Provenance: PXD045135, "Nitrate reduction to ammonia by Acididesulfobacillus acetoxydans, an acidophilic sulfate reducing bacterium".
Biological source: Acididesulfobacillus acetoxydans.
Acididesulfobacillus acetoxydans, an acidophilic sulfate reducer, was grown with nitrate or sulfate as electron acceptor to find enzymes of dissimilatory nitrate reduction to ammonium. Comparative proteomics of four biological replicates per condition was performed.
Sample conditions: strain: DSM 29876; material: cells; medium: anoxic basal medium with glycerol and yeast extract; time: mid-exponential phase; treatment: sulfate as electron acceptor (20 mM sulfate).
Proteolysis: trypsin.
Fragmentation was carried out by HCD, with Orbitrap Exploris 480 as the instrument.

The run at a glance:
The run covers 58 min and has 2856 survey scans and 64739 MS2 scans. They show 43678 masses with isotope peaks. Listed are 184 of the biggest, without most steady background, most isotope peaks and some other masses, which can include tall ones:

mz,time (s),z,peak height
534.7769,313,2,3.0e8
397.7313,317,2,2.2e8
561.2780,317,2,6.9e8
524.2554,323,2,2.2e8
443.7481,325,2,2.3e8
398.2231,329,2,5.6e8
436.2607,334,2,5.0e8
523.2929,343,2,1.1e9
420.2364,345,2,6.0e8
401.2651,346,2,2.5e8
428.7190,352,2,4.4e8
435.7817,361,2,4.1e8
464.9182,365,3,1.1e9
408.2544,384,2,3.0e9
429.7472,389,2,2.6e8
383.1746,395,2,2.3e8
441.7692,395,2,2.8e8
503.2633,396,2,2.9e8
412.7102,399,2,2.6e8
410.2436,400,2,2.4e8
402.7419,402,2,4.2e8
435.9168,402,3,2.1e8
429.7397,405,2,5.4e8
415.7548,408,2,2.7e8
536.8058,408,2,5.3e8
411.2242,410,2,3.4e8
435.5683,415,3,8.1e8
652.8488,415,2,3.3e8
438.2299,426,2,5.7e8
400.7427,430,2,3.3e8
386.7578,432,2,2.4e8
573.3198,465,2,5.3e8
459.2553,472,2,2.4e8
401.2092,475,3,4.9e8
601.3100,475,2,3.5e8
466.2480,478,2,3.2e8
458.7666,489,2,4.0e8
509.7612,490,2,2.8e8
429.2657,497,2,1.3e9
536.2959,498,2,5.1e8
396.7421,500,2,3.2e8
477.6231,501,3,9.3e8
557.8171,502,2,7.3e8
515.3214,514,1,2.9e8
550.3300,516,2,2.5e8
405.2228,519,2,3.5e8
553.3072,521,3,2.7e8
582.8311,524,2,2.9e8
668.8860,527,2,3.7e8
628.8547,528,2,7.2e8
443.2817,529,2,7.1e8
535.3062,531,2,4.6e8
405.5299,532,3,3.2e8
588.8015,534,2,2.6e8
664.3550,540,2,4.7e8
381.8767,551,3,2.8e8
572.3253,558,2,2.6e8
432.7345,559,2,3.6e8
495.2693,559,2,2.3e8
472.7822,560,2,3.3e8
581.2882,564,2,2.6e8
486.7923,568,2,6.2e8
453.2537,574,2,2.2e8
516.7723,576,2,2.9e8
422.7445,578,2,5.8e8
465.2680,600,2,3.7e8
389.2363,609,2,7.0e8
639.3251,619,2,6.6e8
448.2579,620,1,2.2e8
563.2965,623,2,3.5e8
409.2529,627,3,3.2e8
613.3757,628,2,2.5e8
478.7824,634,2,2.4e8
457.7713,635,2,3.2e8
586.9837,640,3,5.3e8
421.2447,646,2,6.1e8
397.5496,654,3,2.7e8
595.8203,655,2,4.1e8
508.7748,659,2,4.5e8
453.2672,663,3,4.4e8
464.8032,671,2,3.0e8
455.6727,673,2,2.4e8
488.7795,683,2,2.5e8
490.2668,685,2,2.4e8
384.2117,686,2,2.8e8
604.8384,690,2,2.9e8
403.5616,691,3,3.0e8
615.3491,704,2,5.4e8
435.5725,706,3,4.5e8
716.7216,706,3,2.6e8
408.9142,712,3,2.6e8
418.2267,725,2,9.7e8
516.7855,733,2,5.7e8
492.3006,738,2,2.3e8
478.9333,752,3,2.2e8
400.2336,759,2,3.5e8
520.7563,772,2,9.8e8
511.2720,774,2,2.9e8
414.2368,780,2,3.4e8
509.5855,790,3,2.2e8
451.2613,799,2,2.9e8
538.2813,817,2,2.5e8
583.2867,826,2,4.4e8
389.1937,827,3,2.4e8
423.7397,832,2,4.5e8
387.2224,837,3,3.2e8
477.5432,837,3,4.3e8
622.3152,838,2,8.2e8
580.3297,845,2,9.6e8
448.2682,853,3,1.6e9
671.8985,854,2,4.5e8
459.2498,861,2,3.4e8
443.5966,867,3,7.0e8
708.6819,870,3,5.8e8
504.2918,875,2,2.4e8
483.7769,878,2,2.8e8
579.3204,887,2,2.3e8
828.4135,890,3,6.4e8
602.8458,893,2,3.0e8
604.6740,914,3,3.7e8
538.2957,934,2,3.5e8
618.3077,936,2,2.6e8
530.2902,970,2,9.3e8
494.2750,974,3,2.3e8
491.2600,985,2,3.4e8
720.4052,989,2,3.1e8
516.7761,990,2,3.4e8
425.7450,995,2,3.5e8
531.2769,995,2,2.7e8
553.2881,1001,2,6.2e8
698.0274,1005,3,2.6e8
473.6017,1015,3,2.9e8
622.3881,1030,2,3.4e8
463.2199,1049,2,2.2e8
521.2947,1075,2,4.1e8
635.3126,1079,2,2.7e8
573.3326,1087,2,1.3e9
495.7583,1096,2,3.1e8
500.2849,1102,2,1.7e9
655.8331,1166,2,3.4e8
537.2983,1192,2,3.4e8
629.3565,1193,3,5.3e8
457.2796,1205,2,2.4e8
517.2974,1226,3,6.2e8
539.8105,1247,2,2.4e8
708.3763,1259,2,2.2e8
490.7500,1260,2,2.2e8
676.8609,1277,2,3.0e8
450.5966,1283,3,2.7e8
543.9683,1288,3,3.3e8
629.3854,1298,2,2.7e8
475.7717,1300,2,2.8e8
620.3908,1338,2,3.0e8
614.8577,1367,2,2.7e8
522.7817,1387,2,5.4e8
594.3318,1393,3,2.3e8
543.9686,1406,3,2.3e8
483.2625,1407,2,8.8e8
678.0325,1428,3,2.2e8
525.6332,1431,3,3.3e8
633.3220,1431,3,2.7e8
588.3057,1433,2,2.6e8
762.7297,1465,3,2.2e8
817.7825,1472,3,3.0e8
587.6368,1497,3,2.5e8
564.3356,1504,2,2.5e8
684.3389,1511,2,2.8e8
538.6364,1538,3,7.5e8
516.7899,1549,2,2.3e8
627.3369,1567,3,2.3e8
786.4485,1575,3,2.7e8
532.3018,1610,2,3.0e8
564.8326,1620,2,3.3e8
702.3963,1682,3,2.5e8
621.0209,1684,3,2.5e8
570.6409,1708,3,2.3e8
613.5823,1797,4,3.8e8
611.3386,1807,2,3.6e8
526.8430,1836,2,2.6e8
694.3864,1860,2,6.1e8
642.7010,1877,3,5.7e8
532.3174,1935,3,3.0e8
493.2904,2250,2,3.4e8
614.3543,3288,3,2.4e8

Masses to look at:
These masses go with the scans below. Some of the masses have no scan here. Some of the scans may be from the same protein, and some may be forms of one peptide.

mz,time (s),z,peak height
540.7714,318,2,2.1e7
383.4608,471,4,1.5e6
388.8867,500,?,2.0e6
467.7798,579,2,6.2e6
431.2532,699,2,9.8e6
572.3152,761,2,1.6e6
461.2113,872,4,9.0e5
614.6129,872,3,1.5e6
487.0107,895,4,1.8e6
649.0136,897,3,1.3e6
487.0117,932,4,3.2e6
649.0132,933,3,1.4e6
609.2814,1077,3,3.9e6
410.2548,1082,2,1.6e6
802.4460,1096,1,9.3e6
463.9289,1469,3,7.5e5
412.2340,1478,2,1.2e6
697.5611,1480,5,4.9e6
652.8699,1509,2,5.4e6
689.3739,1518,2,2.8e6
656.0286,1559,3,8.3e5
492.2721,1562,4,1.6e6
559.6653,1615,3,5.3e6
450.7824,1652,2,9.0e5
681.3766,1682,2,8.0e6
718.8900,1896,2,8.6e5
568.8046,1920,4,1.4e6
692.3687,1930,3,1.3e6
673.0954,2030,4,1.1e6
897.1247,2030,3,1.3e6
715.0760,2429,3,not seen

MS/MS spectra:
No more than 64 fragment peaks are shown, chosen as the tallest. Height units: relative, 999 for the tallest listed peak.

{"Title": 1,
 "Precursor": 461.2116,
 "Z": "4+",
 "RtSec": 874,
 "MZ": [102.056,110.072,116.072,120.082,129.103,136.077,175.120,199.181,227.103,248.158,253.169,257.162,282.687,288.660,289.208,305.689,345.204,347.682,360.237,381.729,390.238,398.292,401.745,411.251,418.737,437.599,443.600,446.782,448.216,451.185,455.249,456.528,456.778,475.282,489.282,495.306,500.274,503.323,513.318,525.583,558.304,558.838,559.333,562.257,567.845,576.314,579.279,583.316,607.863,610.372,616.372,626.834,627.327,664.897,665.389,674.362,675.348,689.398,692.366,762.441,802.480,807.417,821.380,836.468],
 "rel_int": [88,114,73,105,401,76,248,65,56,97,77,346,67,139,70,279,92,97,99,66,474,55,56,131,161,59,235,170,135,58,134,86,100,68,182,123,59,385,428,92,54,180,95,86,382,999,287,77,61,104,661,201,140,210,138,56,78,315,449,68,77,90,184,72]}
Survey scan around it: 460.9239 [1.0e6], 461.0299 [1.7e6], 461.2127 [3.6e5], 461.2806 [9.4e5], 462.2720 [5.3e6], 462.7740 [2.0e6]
Annotation:
  102.056 Imm-E
  110.072 Imm-H
  120.082 Imm-F
  136.077 Imm-Y
  175.120 y1
  345.204 y6++
  418.737 y7++
  500.274 y8++
  689.398 y6
  836.468 y7
Likeliest peptide: GQEM[Oxidation]EDHYFGSLKER
Assignment confidence: probable
Next best: none found
Further peaks fit a co-eluting peptide: KSSFELLSEGRK (3+), giving y3 360.237, y4 489.282, y5 576.314, b5 579.279, b6 692.366, y7 802.480

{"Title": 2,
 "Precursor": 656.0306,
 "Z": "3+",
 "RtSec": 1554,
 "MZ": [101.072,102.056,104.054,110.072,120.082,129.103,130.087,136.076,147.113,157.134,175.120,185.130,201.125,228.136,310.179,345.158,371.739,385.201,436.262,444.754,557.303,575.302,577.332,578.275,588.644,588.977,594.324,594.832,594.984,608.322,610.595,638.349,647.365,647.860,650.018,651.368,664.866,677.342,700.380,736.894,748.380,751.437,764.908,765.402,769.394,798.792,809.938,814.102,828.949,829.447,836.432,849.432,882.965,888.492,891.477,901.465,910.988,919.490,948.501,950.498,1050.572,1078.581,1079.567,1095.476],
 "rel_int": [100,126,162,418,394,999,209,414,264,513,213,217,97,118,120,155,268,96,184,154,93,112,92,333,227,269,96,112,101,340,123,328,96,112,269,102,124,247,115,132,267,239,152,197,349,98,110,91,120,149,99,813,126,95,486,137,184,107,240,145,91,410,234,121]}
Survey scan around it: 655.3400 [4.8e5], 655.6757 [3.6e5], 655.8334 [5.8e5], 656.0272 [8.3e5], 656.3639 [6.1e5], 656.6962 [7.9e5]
Annotation:
  101.072 Imm-Q
  102.056 Imm-E
  110.072 Imm-H
  120.082 Imm-F
  129.103 y1-H2O
  130.087 y1-NH3
  136.076 Imm-Y
  147.113 y1
  157.134 a2
  185.130 b2
  310.179 y2
  444.754 y7++
  557.303 y9-NH3++
  594.324 y10++
  608.322 b10++
  638.349 y5
  650.018 precursor-H2O+++
  651.368 b5
  664.866 b11++
  700.380 b12++
  751.437 y6
  764.908 b13++
  809.938 y13++
  828.949 b14++
  829.447 b14++ iso1
  836.432 b7
  882.965 y14-NH3++
  888.492 y7
  891.477 y14++
  901.465 b15-H2O++
  1050.572 a9
  1078.581 b9
Likeliest peptide: ALYFRQGLEHLAEKYK
Assignment confidence: secure
Next best: none found

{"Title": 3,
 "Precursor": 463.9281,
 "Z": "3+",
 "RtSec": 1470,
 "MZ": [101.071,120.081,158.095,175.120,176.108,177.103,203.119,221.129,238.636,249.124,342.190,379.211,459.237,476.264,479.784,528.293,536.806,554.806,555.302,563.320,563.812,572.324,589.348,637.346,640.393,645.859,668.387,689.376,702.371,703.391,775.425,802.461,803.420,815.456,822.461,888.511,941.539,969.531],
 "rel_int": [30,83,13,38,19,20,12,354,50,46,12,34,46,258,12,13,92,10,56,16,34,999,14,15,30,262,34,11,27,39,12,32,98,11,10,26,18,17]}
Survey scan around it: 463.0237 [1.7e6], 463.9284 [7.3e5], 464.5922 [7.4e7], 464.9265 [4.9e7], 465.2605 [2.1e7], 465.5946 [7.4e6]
Annotation:
  120.081 Imm-F
  158.095 y1-NH3
  175.120 y1
  702.371 b7
  803.420 b8
  888.511 y8
Likeliest peptide: IFSPGTVTAEIVR
Assignment confidence: uncertain
Next best: none found
Further peaks fit a co-eluting peptide: TFANRVNIPGFR (3+), giving b2 249.124, y3 379.211, y4 476.264, y5 589.348, b6 689.376, y6 703.391, y7 802.461

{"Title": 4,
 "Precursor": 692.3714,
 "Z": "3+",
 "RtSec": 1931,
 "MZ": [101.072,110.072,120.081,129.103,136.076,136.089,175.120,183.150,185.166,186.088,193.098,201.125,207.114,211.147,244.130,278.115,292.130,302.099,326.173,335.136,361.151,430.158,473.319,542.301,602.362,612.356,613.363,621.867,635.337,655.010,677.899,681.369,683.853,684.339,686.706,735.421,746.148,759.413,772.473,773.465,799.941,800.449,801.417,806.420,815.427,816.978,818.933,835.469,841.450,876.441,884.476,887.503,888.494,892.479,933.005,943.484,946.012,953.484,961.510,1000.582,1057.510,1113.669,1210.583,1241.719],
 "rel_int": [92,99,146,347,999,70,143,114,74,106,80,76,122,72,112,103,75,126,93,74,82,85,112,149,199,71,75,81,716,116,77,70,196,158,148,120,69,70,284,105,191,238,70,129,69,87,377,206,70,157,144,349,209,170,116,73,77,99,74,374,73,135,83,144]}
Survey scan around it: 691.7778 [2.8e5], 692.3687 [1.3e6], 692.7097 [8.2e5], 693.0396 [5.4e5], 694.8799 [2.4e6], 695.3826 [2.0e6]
Annotation:
  101.072 a2
  129.103 y1-H2O
  136.076 Imm-Y
  292.130 b3
  335.136 internal GYN
  430.158 internal NAED
  473.319 y4
  602.362 y5
  612.356 y11-H2O++
  677.899 y12++
  735.421 y13++
  772.473 y7
  799.941 y14++
  800.449 y14++ iso1
  835.469 y15++
  887.503 y8
  892.479 y16++
  1000.582 y9
  1057.510 b10-H2O
  1113.669 y10
  1241.719 y11
Likeliest peptide: AGYNAEDIQILDGLEAVRK
Assignment confidence: secure
Next best: none found

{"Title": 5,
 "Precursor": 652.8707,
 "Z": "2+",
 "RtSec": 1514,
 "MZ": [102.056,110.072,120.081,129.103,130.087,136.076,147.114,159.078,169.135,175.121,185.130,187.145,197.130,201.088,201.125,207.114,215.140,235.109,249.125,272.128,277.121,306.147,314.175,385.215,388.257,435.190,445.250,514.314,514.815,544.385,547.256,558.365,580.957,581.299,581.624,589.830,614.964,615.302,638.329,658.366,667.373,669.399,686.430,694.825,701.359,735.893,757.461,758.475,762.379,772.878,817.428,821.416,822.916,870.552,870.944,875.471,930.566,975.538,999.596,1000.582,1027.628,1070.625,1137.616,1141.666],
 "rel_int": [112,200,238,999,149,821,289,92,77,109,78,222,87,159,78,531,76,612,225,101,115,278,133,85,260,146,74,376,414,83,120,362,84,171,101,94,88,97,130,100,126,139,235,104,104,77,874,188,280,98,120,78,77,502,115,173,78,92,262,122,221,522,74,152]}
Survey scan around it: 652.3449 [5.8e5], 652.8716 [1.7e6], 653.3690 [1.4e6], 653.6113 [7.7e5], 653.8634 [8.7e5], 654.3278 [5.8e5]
Annotation:
  102.056 Imm-E
  129.103 y1-H2O
  130.087 y1-NH3
  136.076 Imm-Y
  147.114 y1
  185.130 internal LA
  201.088 internal AE
  207.114 a2
  235.109 b2
  272.128 internal AAE
  306.147 b3
  314.175 internal AEL
  388.257 y4
  435.190 b4
  558.365 y6
  669.399 y7-NH3
  686.430 y7
  757.461 y8
  870.552 y9
  999.596 y10
  1070.625 y11
  1141.666 y12
Likeliest peptide: YAAELAQGIGAIK
Assignment confidence: secure
Next best: none found

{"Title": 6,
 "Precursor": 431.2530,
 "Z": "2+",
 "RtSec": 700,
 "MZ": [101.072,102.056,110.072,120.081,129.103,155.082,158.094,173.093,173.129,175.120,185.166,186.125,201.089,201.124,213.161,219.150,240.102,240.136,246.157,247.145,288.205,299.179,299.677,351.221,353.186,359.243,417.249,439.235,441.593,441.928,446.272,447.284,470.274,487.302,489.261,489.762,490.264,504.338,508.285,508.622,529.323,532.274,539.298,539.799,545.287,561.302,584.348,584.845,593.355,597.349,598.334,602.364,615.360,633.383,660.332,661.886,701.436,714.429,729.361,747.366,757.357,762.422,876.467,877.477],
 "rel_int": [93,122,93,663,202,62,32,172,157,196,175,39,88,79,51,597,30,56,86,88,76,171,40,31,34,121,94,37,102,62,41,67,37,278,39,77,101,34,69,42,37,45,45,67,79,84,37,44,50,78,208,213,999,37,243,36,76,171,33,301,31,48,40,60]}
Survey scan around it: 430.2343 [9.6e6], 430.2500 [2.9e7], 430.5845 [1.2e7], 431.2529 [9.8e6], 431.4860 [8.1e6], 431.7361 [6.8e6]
Annotation:
  101.072 Imm-Q
  120.081 Imm-F
  158.094 y1-NH3
  175.120 y1
  219.150 a2
  246.157 y2
  247.145 b2
  359.243 y3
  470.274 y4-NH3
  487.302 y4
  598.334 b5-H2O
  615.360 y5
  714.429 y6
Likeliest peptide: FVQQLAR
Assignment confidence: secure
Next best: none found

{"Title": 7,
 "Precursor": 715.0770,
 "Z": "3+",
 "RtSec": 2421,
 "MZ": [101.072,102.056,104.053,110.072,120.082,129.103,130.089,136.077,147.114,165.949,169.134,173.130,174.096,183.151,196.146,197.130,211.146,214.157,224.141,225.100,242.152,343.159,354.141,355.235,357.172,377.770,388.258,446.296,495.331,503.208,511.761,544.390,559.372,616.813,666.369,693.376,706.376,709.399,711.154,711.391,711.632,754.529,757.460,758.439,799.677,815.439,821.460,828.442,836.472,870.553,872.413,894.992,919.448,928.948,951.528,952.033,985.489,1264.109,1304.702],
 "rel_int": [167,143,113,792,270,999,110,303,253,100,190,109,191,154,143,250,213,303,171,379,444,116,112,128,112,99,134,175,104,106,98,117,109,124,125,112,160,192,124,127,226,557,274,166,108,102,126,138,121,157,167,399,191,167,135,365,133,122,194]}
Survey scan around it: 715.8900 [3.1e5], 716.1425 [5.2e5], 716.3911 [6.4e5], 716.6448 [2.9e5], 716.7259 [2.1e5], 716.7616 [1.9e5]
Compared with scan 5, the neutral mass is about 838.48 Da heavier. The peaks in common include that scan's y1, y4, y8 and y9.
Annotation:
  101.072 a1
  102.056 Imm-E
  104.053 Imm-M
  129.103 y1-H2O
  130.089 y1-NH3
  136.077 Imm-Y
  147.114 y1
  214.157 a2
  224.141 b2-H2O
  242.152 b2
  355.235 b3
  388.258 y4
  693.376 b7-H2O
  709.399 precursor-NH3+++
  711.391 b7
  757.460 y8
  870.553 y9
  894.992 y18++
  951.528 y19++
Likeliest peptide: QILPAGMKYAAELAQGIGAIK
Assignment confidence: probable
Next best: none found

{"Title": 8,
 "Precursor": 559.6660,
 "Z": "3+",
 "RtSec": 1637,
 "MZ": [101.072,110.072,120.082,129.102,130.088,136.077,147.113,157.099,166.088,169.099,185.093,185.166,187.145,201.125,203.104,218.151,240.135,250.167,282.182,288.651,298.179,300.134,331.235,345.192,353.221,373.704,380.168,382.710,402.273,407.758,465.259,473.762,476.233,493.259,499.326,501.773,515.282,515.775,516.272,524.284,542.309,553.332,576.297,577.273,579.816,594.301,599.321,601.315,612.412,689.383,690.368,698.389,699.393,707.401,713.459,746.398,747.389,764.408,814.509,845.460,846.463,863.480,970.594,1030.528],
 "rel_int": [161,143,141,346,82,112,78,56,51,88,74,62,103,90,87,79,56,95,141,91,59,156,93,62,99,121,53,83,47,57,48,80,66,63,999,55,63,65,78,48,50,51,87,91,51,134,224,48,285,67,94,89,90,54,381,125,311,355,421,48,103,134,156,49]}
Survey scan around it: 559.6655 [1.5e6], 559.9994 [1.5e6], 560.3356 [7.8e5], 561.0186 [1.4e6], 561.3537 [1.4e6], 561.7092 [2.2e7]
Annotation:
  101.072 a1
  110.072 Imm-H
  129.102 y1-H2O
  130.088 y1-NH3
  147.113 y1
  157.099 internal GV
  169.099 internal PA
  185.093 internal TT-H2O
  201.125 y2-NH3
  203.104 internal TT
  218.151 y2
  250.167 y5++
  282.182 internal LPA
  288.651 b6-H2O++
  331.235 y3
  345.192 b7-H2O++
  353.221 internal PALA
  373.704 b8-H2O++
  380.168 b4
  382.710 b8++
  402.273 y4
  407.758 y8++
  465.259 a5
  473.762 b10-H2O++
  476.233 b5-NH3
  493.259 b5
  499.326 y5
  524.284 b11-H2O++
  576.297 b6-H2O
  577.273 b6-NH3
  594.301 b6
  612.412 y6
  689.383 b7-H2O
  690.368 b7-NH3
  713.459 y7
  746.398 b8-H2O
  747.389 b8-NH3
  764.408 b8
  814.509 y8
  845.460 b9-H2O
  846.463 b9-NH3
  863.480 b9
  970.594 y10
Likeliest peptide: QGGHLTIGVTTLPALAK
Assignment confidence: secure
Next best: none found

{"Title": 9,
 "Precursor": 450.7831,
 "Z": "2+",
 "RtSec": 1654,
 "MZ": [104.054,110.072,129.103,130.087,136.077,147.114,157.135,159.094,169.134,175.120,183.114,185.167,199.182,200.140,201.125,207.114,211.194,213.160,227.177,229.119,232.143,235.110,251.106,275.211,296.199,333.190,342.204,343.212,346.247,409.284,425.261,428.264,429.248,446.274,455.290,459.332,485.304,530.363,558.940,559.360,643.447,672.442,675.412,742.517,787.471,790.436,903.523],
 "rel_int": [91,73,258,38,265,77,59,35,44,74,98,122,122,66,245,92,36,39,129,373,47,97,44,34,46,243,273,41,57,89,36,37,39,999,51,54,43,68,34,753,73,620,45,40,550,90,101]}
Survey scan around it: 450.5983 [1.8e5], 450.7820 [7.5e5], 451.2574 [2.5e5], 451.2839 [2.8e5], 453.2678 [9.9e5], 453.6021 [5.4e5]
Annotation:
  175.120 y1
  199.182 internal LL-CO
  201.125 a2
  227.177 internal LL
  229.119 b2
  232.143 y2
  333.190 y3
  342.204 b3
  428.264 y4-H2O
  429.248 y4-NH3
  446.274 y4
  455.290 b4
  559.360 y5
  672.442 y6
  787.471 y7
Likeliest peptide: LDLLLTGR
Assignment confidence: secure
Next best: none found

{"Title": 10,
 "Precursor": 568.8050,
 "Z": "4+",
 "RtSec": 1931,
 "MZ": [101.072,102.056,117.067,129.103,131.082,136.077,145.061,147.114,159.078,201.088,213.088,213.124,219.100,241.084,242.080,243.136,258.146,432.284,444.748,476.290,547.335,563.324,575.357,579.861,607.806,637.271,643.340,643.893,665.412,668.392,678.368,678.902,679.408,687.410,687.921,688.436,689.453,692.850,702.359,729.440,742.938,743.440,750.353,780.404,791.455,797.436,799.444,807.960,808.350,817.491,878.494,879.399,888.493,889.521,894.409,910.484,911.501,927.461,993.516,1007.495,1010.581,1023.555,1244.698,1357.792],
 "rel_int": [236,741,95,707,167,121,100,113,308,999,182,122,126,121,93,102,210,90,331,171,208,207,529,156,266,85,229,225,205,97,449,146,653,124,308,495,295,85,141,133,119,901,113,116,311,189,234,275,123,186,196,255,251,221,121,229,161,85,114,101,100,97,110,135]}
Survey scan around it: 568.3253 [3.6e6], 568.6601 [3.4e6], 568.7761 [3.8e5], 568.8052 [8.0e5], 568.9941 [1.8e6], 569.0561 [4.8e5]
Annotation:
  102.056 Imm-E
  129.103 y1-H2O
  131.082 a2
  147.114 y1
  159.078 b2
  432.284 y4
  444.748 y8++
  547.335 b5
  563.324 y5
  607.806 b11++
  692.850 b13++
  888.493 y8
  993.516 y18++
Likeliest peptide: TGKLFAHEWSGVAPDIMTLAK
Assignment confidence: probable
Next best: none found
Further peaks fit a co-eluting peptide: KLAYVLEAIRQAQEA (3+), giving y2 219.100, b4 476.290, b5 575.357, y6 702.359, b7 817.491

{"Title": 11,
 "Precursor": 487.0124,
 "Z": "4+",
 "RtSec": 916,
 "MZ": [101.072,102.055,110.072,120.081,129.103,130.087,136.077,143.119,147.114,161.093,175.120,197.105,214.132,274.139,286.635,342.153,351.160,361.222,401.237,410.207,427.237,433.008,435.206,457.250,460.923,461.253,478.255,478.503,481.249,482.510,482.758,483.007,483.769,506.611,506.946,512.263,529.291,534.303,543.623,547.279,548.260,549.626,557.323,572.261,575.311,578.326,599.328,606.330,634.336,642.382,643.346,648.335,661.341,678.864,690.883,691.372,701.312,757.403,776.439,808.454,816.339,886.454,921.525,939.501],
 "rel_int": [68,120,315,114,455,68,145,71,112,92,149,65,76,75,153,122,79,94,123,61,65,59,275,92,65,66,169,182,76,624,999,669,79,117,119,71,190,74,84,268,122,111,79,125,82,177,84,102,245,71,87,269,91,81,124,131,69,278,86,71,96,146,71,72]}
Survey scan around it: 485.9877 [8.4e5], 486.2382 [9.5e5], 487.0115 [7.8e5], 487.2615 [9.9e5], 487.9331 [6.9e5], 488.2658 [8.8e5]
Annotation:
  101.072 a1
  102.055 Imm-E
  110.072 Imm-H
  136.077 Imm-Y
  175.120 y1
  274.139 b5-H2O++
  361.222 y3
  410.207 b4-H2O
  460.923 y12+++
  461.253 y8-H2O++
  482.510 precursor-H2O++++
  482.758 precursor-NH3++++
  483.007 precursor-NH3++++ iso1
  506.611 y13+++
  506.946 y13+++ iso1
  534.303 y9++
  547.279 y5
  548.260 b5-NH3
  549.626 y14+++
  606.330 y16+++
  634.336 y11++
  648.335 y6
  661.341 b6-NH3
  690.883 y12++
  691.372 b12-NH3++
  776.439 y7
  939.501 y8
Likeliest peptide: QGLEHLAEKYKTGESVR
Assignment confidence: secure
Next best: none found
Further peaks fit a co-eluting peptide: GRPFALDEHMER (3+), giving b2 214.132, y3 435.206, b5 529.291, y4 572.261, y5 701.312, b7 757.403, y6 816.339, b8 886.454

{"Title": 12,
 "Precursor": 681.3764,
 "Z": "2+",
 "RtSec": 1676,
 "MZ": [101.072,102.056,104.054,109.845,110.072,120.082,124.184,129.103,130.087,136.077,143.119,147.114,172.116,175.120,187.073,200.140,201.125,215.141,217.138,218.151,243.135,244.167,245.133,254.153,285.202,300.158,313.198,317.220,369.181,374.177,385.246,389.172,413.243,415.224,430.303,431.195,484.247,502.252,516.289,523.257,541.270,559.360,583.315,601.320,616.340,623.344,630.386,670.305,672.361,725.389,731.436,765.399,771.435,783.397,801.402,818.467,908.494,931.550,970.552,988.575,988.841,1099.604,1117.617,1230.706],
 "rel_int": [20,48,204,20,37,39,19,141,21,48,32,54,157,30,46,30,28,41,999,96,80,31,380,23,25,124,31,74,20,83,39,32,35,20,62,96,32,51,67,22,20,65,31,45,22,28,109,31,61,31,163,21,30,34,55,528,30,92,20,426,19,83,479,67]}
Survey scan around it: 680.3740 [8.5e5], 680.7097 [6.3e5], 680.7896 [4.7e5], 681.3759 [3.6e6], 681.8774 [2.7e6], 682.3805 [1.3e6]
Annotation:
  102.056 Imm-E
  104.054 Imm-M
  129.103 y1-H2O
  130.087 y1-NH3
  147.114 y1
  187.073 internal EG
  200.140 y2-H2O
  201.125 y2-NH3
  215.141 internal LE-CO
  217.138 a2
  218.151 y2
  243.135 internal LE
  245.133 b2
  300.158 internal LEG
  317.220 y3
  374.177 b3
  389.172 internal STAE
  413.243 internal LEGL
  415.224 internal TAEL
  430.303 y4
  431.195 b4
  630.386 y6
  731.436 y7
  818.467 y8
  931.550 y9
  988.575 y10
  1099.604 y11-H2O
  1117.617 y11
  1230.706 y12
Likeliest peptide: MLEGLSTAELVAK
Assignment confidence: secure
Next best: none found

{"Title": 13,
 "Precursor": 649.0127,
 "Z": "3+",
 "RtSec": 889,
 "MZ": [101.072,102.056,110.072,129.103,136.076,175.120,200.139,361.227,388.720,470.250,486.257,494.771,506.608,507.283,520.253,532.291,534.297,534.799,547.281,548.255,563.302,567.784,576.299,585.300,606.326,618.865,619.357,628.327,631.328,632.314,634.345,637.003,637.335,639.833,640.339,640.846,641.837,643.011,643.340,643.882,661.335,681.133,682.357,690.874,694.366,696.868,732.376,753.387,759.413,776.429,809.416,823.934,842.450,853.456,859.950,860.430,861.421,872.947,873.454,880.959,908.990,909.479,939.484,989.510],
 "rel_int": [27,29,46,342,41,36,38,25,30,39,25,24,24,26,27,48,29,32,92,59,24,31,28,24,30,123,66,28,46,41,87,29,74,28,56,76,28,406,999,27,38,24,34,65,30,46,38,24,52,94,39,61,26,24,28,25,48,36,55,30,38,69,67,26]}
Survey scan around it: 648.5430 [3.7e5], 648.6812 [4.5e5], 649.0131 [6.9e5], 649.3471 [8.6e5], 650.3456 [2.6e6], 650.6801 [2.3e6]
The same neutral mass as scan 11, in a different charge state and at about the same time. The peaks in common include scan 11's y1, y5, y7, y8, y9++, y11++, y12++ and y16+++.
Annotation:
  101.072 a1
  102.056 Imm-E
  110.072 Imm-H
  136.076 Imm-Y
  175.120 y1
  388.720 y7++
  470.250 y8++
  494.771 b9-H2O++
  534.297 y9++
  534.799 y9++ iso1
  547.281 y5
  548.255 b5-NH3
  576.299 b10-H2O++
  585.300 b10++
  606.326 y16+++
  634.345 y11++
  640.339 b11-H2O++
  640.846 b11-NH3++
  643.011 precursor-H2O+++
  643.340 precursor-NH3+++
  661.335 b6-NH3
  682.357 y12-NH3++
  690.874 y12++
  732.376 b7-NH3
  759.413 y13++
  776.429 y7
  823.934 y14++
  860.430 b8-H2O
  861.421 b8-NH3
  908.990 y16++
  939.484 y8
  989.510 b9-NH3
Likeliest peptide: QGLEHLAEKYKTGESVR
Assignment confidence: secure
Next best: none found

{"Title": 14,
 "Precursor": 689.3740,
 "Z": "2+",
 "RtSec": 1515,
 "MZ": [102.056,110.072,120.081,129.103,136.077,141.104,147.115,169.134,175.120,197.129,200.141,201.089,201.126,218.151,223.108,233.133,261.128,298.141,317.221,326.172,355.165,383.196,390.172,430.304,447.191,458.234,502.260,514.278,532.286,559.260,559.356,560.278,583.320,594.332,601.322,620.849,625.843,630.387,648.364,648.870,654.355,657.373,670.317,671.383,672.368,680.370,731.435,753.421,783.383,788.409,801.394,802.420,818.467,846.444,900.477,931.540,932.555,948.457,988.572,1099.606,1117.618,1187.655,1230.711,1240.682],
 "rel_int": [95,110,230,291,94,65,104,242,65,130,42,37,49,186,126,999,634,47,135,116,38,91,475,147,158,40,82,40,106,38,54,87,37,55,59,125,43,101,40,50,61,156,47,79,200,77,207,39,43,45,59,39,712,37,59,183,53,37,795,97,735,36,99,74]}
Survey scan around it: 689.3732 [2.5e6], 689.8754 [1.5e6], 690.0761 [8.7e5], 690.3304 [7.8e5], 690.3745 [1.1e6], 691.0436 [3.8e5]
Compared with scan 12, the neutral mass is about 16.00 Da heavier. The peaks in common include that scan's y3, y4, y6, y7, y8, y10, y11 and y12. Moved by the same mass: scan 12's b2 to 261.128, b3 to 390.172, b4 to 447.191.
Annotation:
  102.056 Imm-E
  129.103 y1-H2O
  147.115 y1
  197.129 b2-CH4SO
  200.141 y2-H2O
  201.089 internal AE
  201.126 y2-NH3
  218.151 y2
  233.133 a2
  261.128 b2
  317.221 y3
  326.172 b3-CH4SO
  383.196 b4-CH4SO
  390.172 b3
  430.304 y4
  447.191 b4
  532.286 a5
  560.278 b5
  630.387 y6
  657.373 precursor-CH4SO++
  680.370 precursor-H2O++
  731.435 y7
  801.394 b8-H2O
  818.467 y8
  988.572 y10
  1099.606 y11-H2O
  1117.618 y11
  1230.711 y12
Likeliest peptide: M[Oxidation]LEGLSTAELVAK
Assignment confidence: secure
Next best: none found

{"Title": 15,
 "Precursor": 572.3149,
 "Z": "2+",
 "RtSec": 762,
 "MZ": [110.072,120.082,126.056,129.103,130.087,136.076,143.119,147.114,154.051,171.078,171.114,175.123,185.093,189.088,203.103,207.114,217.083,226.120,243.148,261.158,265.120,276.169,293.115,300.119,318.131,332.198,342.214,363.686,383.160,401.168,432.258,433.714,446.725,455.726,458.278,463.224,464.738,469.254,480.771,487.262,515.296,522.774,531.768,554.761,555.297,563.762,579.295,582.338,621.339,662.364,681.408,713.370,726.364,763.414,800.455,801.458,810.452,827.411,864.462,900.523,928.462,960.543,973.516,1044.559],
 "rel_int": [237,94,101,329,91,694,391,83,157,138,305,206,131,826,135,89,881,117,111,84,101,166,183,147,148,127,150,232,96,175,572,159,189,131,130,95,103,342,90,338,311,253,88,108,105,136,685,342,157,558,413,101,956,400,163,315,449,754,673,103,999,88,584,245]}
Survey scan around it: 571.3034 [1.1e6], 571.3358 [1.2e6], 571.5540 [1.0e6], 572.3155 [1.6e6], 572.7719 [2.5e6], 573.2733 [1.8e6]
Annotation:
  110.072 Imm-H
  129.103 y1-H2O
  130.087 y1-NH3
  136.076 Imm-Y
  143.119 a2
  147.114 y1
  171.114 b2
  243.148 y3-H2O
  261.158 y3
  332.198 y4
  463.224 b4
  469.254 y5
  487.262 y9++
  522.774 y10++
  582.338 y6
  681.408 y7
  810.452 y8
  973.516 y9
  1044.559 y10
Likeliest peptide: VAYEVLHAGGK
Assignment confidence: secure
Next best: none found
Further peaks fit a co-eluting peptide: SETTFM[Oxidation]GVTR (2+), giving b2 217.083, y2 276.169, b3 318.131, y4 432.258, y5 579.295, y6 726.364, y7 827.411, y8 928.462

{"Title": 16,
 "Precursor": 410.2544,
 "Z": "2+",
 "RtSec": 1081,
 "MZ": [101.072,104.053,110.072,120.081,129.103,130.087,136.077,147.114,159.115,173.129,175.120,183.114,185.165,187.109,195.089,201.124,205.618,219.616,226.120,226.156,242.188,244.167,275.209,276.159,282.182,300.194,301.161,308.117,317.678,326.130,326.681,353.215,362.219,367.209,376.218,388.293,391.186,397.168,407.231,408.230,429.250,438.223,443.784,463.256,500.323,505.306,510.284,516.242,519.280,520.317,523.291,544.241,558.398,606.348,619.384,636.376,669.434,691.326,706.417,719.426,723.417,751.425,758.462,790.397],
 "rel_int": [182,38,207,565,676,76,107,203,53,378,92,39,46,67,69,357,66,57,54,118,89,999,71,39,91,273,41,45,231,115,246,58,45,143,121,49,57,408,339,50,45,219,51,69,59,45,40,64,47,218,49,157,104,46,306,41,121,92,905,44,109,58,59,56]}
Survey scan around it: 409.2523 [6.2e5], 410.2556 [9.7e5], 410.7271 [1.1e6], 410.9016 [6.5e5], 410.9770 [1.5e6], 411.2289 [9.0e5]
Annotation:
  129.103 y1-H2O
  130.087 y1-NH3
  136.077 Imm-Y
  147.114 y1
  159.115 internal SV-CO
  173.129 a2
  183.114 b2-H2O
  187.109 internal SV
  201.124 b2
  226.156 y2-H2O
  244.167 y2
  282.182 b3-H2O
  300.194 b3
  407.231 y3
  463.256 internal SVLY
  520.317 y4
  619.384 y5
  706.417 y6
Likeliest peptide: ISVLYPK
Assignment confidence: secure
Next best: none found
Further peaks fit a co-eluting peptide: RGSHITVVVGDKKED (4+), giving y3 391.186, b4 438.223, y4 519.280, y6 691.326, b7 751.425, y7 790.397

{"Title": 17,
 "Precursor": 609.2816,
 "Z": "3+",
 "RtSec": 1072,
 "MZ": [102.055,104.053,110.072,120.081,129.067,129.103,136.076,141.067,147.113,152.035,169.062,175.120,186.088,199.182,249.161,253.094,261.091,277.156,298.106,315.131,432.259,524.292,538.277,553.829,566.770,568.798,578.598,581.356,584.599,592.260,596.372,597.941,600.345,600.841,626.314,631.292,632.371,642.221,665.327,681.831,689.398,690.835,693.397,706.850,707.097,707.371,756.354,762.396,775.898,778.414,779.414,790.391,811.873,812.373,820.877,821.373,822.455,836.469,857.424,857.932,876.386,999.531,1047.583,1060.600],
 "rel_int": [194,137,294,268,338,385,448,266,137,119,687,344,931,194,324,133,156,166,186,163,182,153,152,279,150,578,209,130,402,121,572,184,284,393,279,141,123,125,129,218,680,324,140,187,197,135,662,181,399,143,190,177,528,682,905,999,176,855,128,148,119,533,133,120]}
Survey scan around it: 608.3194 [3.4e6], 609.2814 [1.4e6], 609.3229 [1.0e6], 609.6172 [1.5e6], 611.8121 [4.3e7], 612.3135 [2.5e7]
Compared with scan 1, this peptide measures about 15.99 Da lighter. The peaks in common include scan 1's y1, y6 and y7.
Annotation:
  102.055 Imm-E
  104.053 Imm-M
  110.072 Imm-H
  120.081 Imm-F
  136.076 Imm-Y
  169.062 b2-NH3
  175.120 y1
  186.088 b2
  253.094 internal DH
  261.091 internal EM
  298.106 b3-NH3
  315.131 b3
  432.259 y3
  568.798 y9++
  626.314 y10++
  632.371 y5
  681.831 y11-H2O++
  689.398 y6
  690.835 y11++
  756.354 y12++
  811.873 y13-H2O++
  812.373 y13-H2O++ iso1
  820.877 y13++
  821.373 y13++ iso1
  836.469 y7
  876.386 y14-NH3++
  999.531 y8
Likeliest peptide: GQEMEDHYFGSLKER
Assignment confidence: secure
Next best: none found

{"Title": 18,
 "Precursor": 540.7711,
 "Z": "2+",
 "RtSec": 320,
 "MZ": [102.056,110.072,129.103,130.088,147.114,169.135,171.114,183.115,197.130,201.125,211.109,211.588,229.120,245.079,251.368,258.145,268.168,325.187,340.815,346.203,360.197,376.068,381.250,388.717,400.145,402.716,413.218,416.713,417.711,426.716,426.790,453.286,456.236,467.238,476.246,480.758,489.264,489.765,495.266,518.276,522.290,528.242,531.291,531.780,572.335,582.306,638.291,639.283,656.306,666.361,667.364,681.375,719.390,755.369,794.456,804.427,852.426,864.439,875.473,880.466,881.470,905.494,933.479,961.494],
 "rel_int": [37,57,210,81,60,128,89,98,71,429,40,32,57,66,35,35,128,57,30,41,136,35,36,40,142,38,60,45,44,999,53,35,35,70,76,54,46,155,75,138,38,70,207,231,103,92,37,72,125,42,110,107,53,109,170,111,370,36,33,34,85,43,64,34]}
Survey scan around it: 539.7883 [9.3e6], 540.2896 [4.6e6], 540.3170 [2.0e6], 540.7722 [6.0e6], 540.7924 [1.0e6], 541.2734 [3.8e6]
Annotation:
  102.056 a1
  110.072 Imm-H
  169.135 internal VP-CO
  197.130 internal VP
  201.125 a2
  211.109 b2-H2O
  229.120 b2
  245.079 y2-H2O
  325.187 internal PVQ
  400.145 y3
  417.711 y7-H2O++
  426.716 y7++
  453.286 internal PVQK
  467.238 y8-H2O++
  476.246 y8++
  528.242 y4
  638.291 y5-H2O
  639.283 y5-NH3
  656.306 y5
  719.390 internal PVQKHE
  755.369 y6
  852.426 y7
  933.479 y8-H2O
Likeliest peptide: EVPVQKHED
Assignment confidence: secure
Next best: none found

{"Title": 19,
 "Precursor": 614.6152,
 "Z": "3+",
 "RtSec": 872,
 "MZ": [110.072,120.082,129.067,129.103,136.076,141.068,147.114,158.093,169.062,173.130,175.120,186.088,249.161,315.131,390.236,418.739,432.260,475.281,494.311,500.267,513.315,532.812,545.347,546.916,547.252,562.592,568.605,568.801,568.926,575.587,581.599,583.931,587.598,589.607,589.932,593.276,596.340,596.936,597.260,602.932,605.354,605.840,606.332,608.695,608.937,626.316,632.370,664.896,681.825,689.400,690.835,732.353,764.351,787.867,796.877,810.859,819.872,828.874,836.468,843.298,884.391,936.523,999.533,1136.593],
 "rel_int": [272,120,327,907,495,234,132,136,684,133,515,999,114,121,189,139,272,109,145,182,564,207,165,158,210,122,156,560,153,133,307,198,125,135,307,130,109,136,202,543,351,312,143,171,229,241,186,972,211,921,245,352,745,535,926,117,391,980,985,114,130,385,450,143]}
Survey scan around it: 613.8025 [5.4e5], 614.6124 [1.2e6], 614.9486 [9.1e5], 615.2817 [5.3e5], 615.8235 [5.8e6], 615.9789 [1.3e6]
The same neutral mass as scan 1, at another charge and at about the same time. The peaks in common include that scan's y1, y6, y7, y7++ and y8++.
Annotation:
  110.072 Imm-H
  120.082 Imm-F
  136.076 Imm-Y
  158.093 a2
  169.062 b2-NH3
  175.120 y1
  186.088 b2
  315.131 b3
  418.739 y7++
  432.260 y3
  500.267 y8++
  545.347 y4
  568.801 y9++
  593.276 precursor-CH4SO+++
  608.937 precursor-NH3+++
  626.316 y10++
  632.370 y5
  681.825 y11-H2O++
  689.400 y6
  690.835 y11++
  732.353 y12-CH4SO++
  764.351 y12++
  796.877 y13-CH4SO++
  819.872 y13-H2O++
  828.874 y13++
  836.468 y7
  843.298 b7
  884.391 y14-NH3++
  999.533 y8
  1136.593 y9
Likeliest peptide: GQEM[Oxidation]EDHYFGSLKER
Assignment confidence: secure
Next best: none found

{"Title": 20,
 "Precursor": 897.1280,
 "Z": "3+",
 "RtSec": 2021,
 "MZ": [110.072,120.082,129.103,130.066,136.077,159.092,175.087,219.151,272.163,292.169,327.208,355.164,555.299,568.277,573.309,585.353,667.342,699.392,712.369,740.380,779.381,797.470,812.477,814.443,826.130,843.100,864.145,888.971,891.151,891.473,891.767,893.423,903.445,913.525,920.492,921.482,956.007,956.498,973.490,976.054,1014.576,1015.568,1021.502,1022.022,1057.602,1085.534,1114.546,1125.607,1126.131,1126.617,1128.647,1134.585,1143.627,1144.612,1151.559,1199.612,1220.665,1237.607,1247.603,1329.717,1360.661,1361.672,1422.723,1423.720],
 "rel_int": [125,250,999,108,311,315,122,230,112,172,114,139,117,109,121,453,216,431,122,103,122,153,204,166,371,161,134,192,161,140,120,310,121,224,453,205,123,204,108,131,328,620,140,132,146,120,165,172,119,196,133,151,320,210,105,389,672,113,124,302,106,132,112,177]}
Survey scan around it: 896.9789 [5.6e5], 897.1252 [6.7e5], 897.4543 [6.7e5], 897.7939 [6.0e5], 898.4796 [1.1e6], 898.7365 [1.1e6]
Annotation:
  129.103 y1-H2O
  136.077 Imm-Y
  159.092 Imm-W
  292.169 b2
  355.164 internal PEQ
  585.353 y5
  699.392 y6
  779.381 b7
  812.477 y7
  893.423 b8
  913.525 y8
  956.007 y16++
  1014.576 y9
  1021.502 y17++
  1114.546 y19++
  1125.607 y10-H2O
  1126.617 y10-H2O iso1
  1143.627 y10
  1199.612 y21++
  1247.603 b11
  1329.717 y11
  1360.661 b12
  1361.672 b12 iso1
Likeliest peptide: YKGLGEMNPEQLWETTLNPANRK
Assignment confidence: secure
Next best: none found

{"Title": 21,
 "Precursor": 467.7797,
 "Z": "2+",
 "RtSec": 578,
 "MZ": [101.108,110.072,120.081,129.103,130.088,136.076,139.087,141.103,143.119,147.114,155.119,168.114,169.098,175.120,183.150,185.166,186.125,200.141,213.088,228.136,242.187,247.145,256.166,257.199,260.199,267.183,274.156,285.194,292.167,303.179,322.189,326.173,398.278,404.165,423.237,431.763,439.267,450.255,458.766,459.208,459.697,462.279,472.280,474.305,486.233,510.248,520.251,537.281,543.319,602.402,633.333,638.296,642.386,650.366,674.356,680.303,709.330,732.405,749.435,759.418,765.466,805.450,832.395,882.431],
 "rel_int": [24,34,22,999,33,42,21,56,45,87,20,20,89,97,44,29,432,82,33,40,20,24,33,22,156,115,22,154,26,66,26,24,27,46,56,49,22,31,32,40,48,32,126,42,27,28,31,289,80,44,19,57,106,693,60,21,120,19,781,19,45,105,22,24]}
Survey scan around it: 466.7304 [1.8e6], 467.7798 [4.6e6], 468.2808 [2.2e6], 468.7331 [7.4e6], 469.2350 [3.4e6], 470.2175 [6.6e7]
Annotation:
  101.108 Imm-K
  120.081 Imm-F
  168.114 b2-H2O
  169.098 b2-NH3
  175.120 y1
  186.125 b2
  200.141 internal IN-CO
  228.136 internal IN
  257.199 a3
  267.183 b3-H2O
  285.194 b3
  322.189 y2
  398.278 b4
  423.237 y3
  439.267 y7++
  520.251 y4-NH3
  537.281 y4
  633.333 y5-NH3
  650.366 y5
  732.405 y6-NH3
  749.435 y6
Likeliest peptide: GKVINTFR
Assignment confidence: secure
Next best: none found

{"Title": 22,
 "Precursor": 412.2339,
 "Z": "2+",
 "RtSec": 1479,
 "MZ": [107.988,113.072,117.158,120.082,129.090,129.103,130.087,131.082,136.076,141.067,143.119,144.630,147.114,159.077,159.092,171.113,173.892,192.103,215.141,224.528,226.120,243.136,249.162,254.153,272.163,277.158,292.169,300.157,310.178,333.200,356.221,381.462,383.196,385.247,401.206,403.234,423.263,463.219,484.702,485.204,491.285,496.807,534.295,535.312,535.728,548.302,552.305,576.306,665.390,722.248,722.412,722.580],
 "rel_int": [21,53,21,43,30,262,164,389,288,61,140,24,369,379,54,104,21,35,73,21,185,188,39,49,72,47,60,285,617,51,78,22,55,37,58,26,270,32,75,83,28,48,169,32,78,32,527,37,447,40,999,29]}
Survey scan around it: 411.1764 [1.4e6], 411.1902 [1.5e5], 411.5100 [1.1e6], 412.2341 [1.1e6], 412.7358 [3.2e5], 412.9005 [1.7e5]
Annotation:
  129.103 y1-H2O
  130.087 y1-NH3
  136.076 Imm-Y
  147.114 y1
  254.153 b3-H2O
  272.163 b3
  385.247 b4
  534.295 y4-H2O
  552.305 y4
  722.412 y6
Likeliest peptide: TVALYEK
Assignment confidence: uncertain
Next best: TVALEYK - outside chance
The order of two neighbouring residues is in doubt.

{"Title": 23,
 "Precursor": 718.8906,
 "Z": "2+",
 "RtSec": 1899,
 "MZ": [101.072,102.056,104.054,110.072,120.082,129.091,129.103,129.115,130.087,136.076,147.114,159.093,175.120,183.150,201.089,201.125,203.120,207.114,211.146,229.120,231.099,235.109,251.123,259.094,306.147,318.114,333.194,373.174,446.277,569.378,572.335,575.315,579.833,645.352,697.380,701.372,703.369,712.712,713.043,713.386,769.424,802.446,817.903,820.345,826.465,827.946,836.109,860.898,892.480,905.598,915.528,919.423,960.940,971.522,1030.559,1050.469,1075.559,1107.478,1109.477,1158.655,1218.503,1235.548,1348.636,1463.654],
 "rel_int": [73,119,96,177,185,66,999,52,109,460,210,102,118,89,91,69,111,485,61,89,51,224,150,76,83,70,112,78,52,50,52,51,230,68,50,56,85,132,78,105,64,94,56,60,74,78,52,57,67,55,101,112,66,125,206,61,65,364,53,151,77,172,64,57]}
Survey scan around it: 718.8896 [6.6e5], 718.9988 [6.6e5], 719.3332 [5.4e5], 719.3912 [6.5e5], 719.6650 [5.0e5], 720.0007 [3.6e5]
Annotation:
  102.056 Imm-E
  104.054 Imm-M
  120.082 Imm-F
  129.103 y1-H2O
  130.087 y1-NH3
  147.114 y1
  159.093 Imm-W
  251.123 a2
  333.194 y2
  446.277 y3
  575.315 y4
  579.833 y9++
  645.352 y10++
  802.446 y6
  915.528 y7
  1030.559 y8
  1158.655 y9
Likeliest peptide: FMKDLNIELWK
Assignment confidence: secure
Next best: none found

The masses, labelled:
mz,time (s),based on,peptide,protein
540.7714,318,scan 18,EVPVQKHED,4Fe-4S binding domain protein (A0A8S0VW55)
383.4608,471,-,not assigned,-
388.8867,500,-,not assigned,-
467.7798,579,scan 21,GKVINTFR,DNA topoisomerase (ATP-hydrolyzing) (A0A8S0WH31)
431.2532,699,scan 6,FVQQLAR,Methylmalonyl-CoA mutase C-terminal domain protein (A0A8S0W8F5)
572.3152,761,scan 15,VAYEVLHAGGK,DNA topoisomerase (ATP-hydrolyzing) (A0A8S0WH31)
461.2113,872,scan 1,GQEM[Oxidation]EDHYFGSLKER,Glutamate-ammonia ligase (A0A8S0WND1)
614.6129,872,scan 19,GQEM[Oxidation]EDHYFGSLKER,Glutamate-ammonia ligase (A0A8S0WND1)
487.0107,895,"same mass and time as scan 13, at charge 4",QGLEHLAEKYKTGESVR,argD
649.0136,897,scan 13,QGLEHLAEKYKTGESVR,argD
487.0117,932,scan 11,QGLEHLAEKYKTGESVR,argD
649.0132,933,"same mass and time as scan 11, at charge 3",QGLEHLAEKYKTGESVR,argD
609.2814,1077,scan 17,GQEMEDHYFGSLKER,Glutamate-ammonia ligase (A0A8S0WND1)
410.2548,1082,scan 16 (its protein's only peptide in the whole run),ISVLYPK,Deoxyribonucleoside regulator (A0A8S0WFA6) (rests on one peptide)
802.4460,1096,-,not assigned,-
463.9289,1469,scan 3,IFSPGTVTAEIVR (uncertain),"Methylmalonyl-CoA mutase C-terminal domain protein (A0A8S0W8F5), if the peptide is right"
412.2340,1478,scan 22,TVALYEK (only a guess),"Glutamate-ammonia ligase (A0A8S0WND1), if the peptide is right"
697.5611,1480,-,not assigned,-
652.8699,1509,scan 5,YAAELAQGIGAIK,Glutamate-ammonia ligase (A0A8S0WND1)
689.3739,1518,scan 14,M[Oxidation]LEGLSTAELVAK,argD
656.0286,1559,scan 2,ALYFRQGLEHLAEKYK,argD
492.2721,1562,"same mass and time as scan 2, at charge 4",ALYFRQGLEHLAEKYK,argD
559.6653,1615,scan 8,QGGHLTIGVTTLPALAK,Glutamate-ammonia ligase (A0A8S0WND1)
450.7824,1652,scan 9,LDLLLTGR,Glutamate-ammonia ligase (A0A8S0WND1)
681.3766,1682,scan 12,MLEGLSTAELVAK,argD
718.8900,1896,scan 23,FMKDLNIELWK,Glutamate-ammonia ligase (A0A8S0WND1)
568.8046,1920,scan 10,TGKLFAHEWSGVAPDIMTLAK,argD
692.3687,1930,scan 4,AGYNAEDIQILDGLEAVRK,DNA topoisomerase (ATP-hydrolyzing) (A0A8S0WH31)
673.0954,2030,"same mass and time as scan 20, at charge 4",YKGLGEMNPEQLWETTLNPANRK,DNA topoisomerase (ATP-hydrolyzing) (A0A8S0WH31)
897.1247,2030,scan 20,YKGLGEMNPEQLWETTLNPANRK,DNA topoisomerase (ATP-hydrolyzing) (A0A8S0WH31)
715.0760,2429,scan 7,QILPAGMKYAAELAQGIGAIK,Glutamate-ammonia ligase (A0A8S0WND1)

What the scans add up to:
- Scans 1, 5, 7, 8, 9, 17, 19 and 23: 6 peptides of Glutamate-ammonia ligase (DEACI_1898, A0A8S0WND1). These scans cover residues 210-217, 227-241, 245-255, 414-430 and 587-607 of its 697 residues. Scan 22 may belong here too.
- Scans 2, 10, 11, 12, 13 and 14: 4 peptides of Acetylornithine aminotransferase (argD, A0A8S0W224). These scans cover residues 1-13, 236-256 and 316-337 of its 402 residues.
- Scans 4, 15, 20 and 21: 4 peptides of DNA topoisomerase (ATP-hydrolyzing) (DEACI_2839, A0A8S0WH31). These scans cover residues 2-20, 91-101, 450-457 and 569-591 of its 633 residues.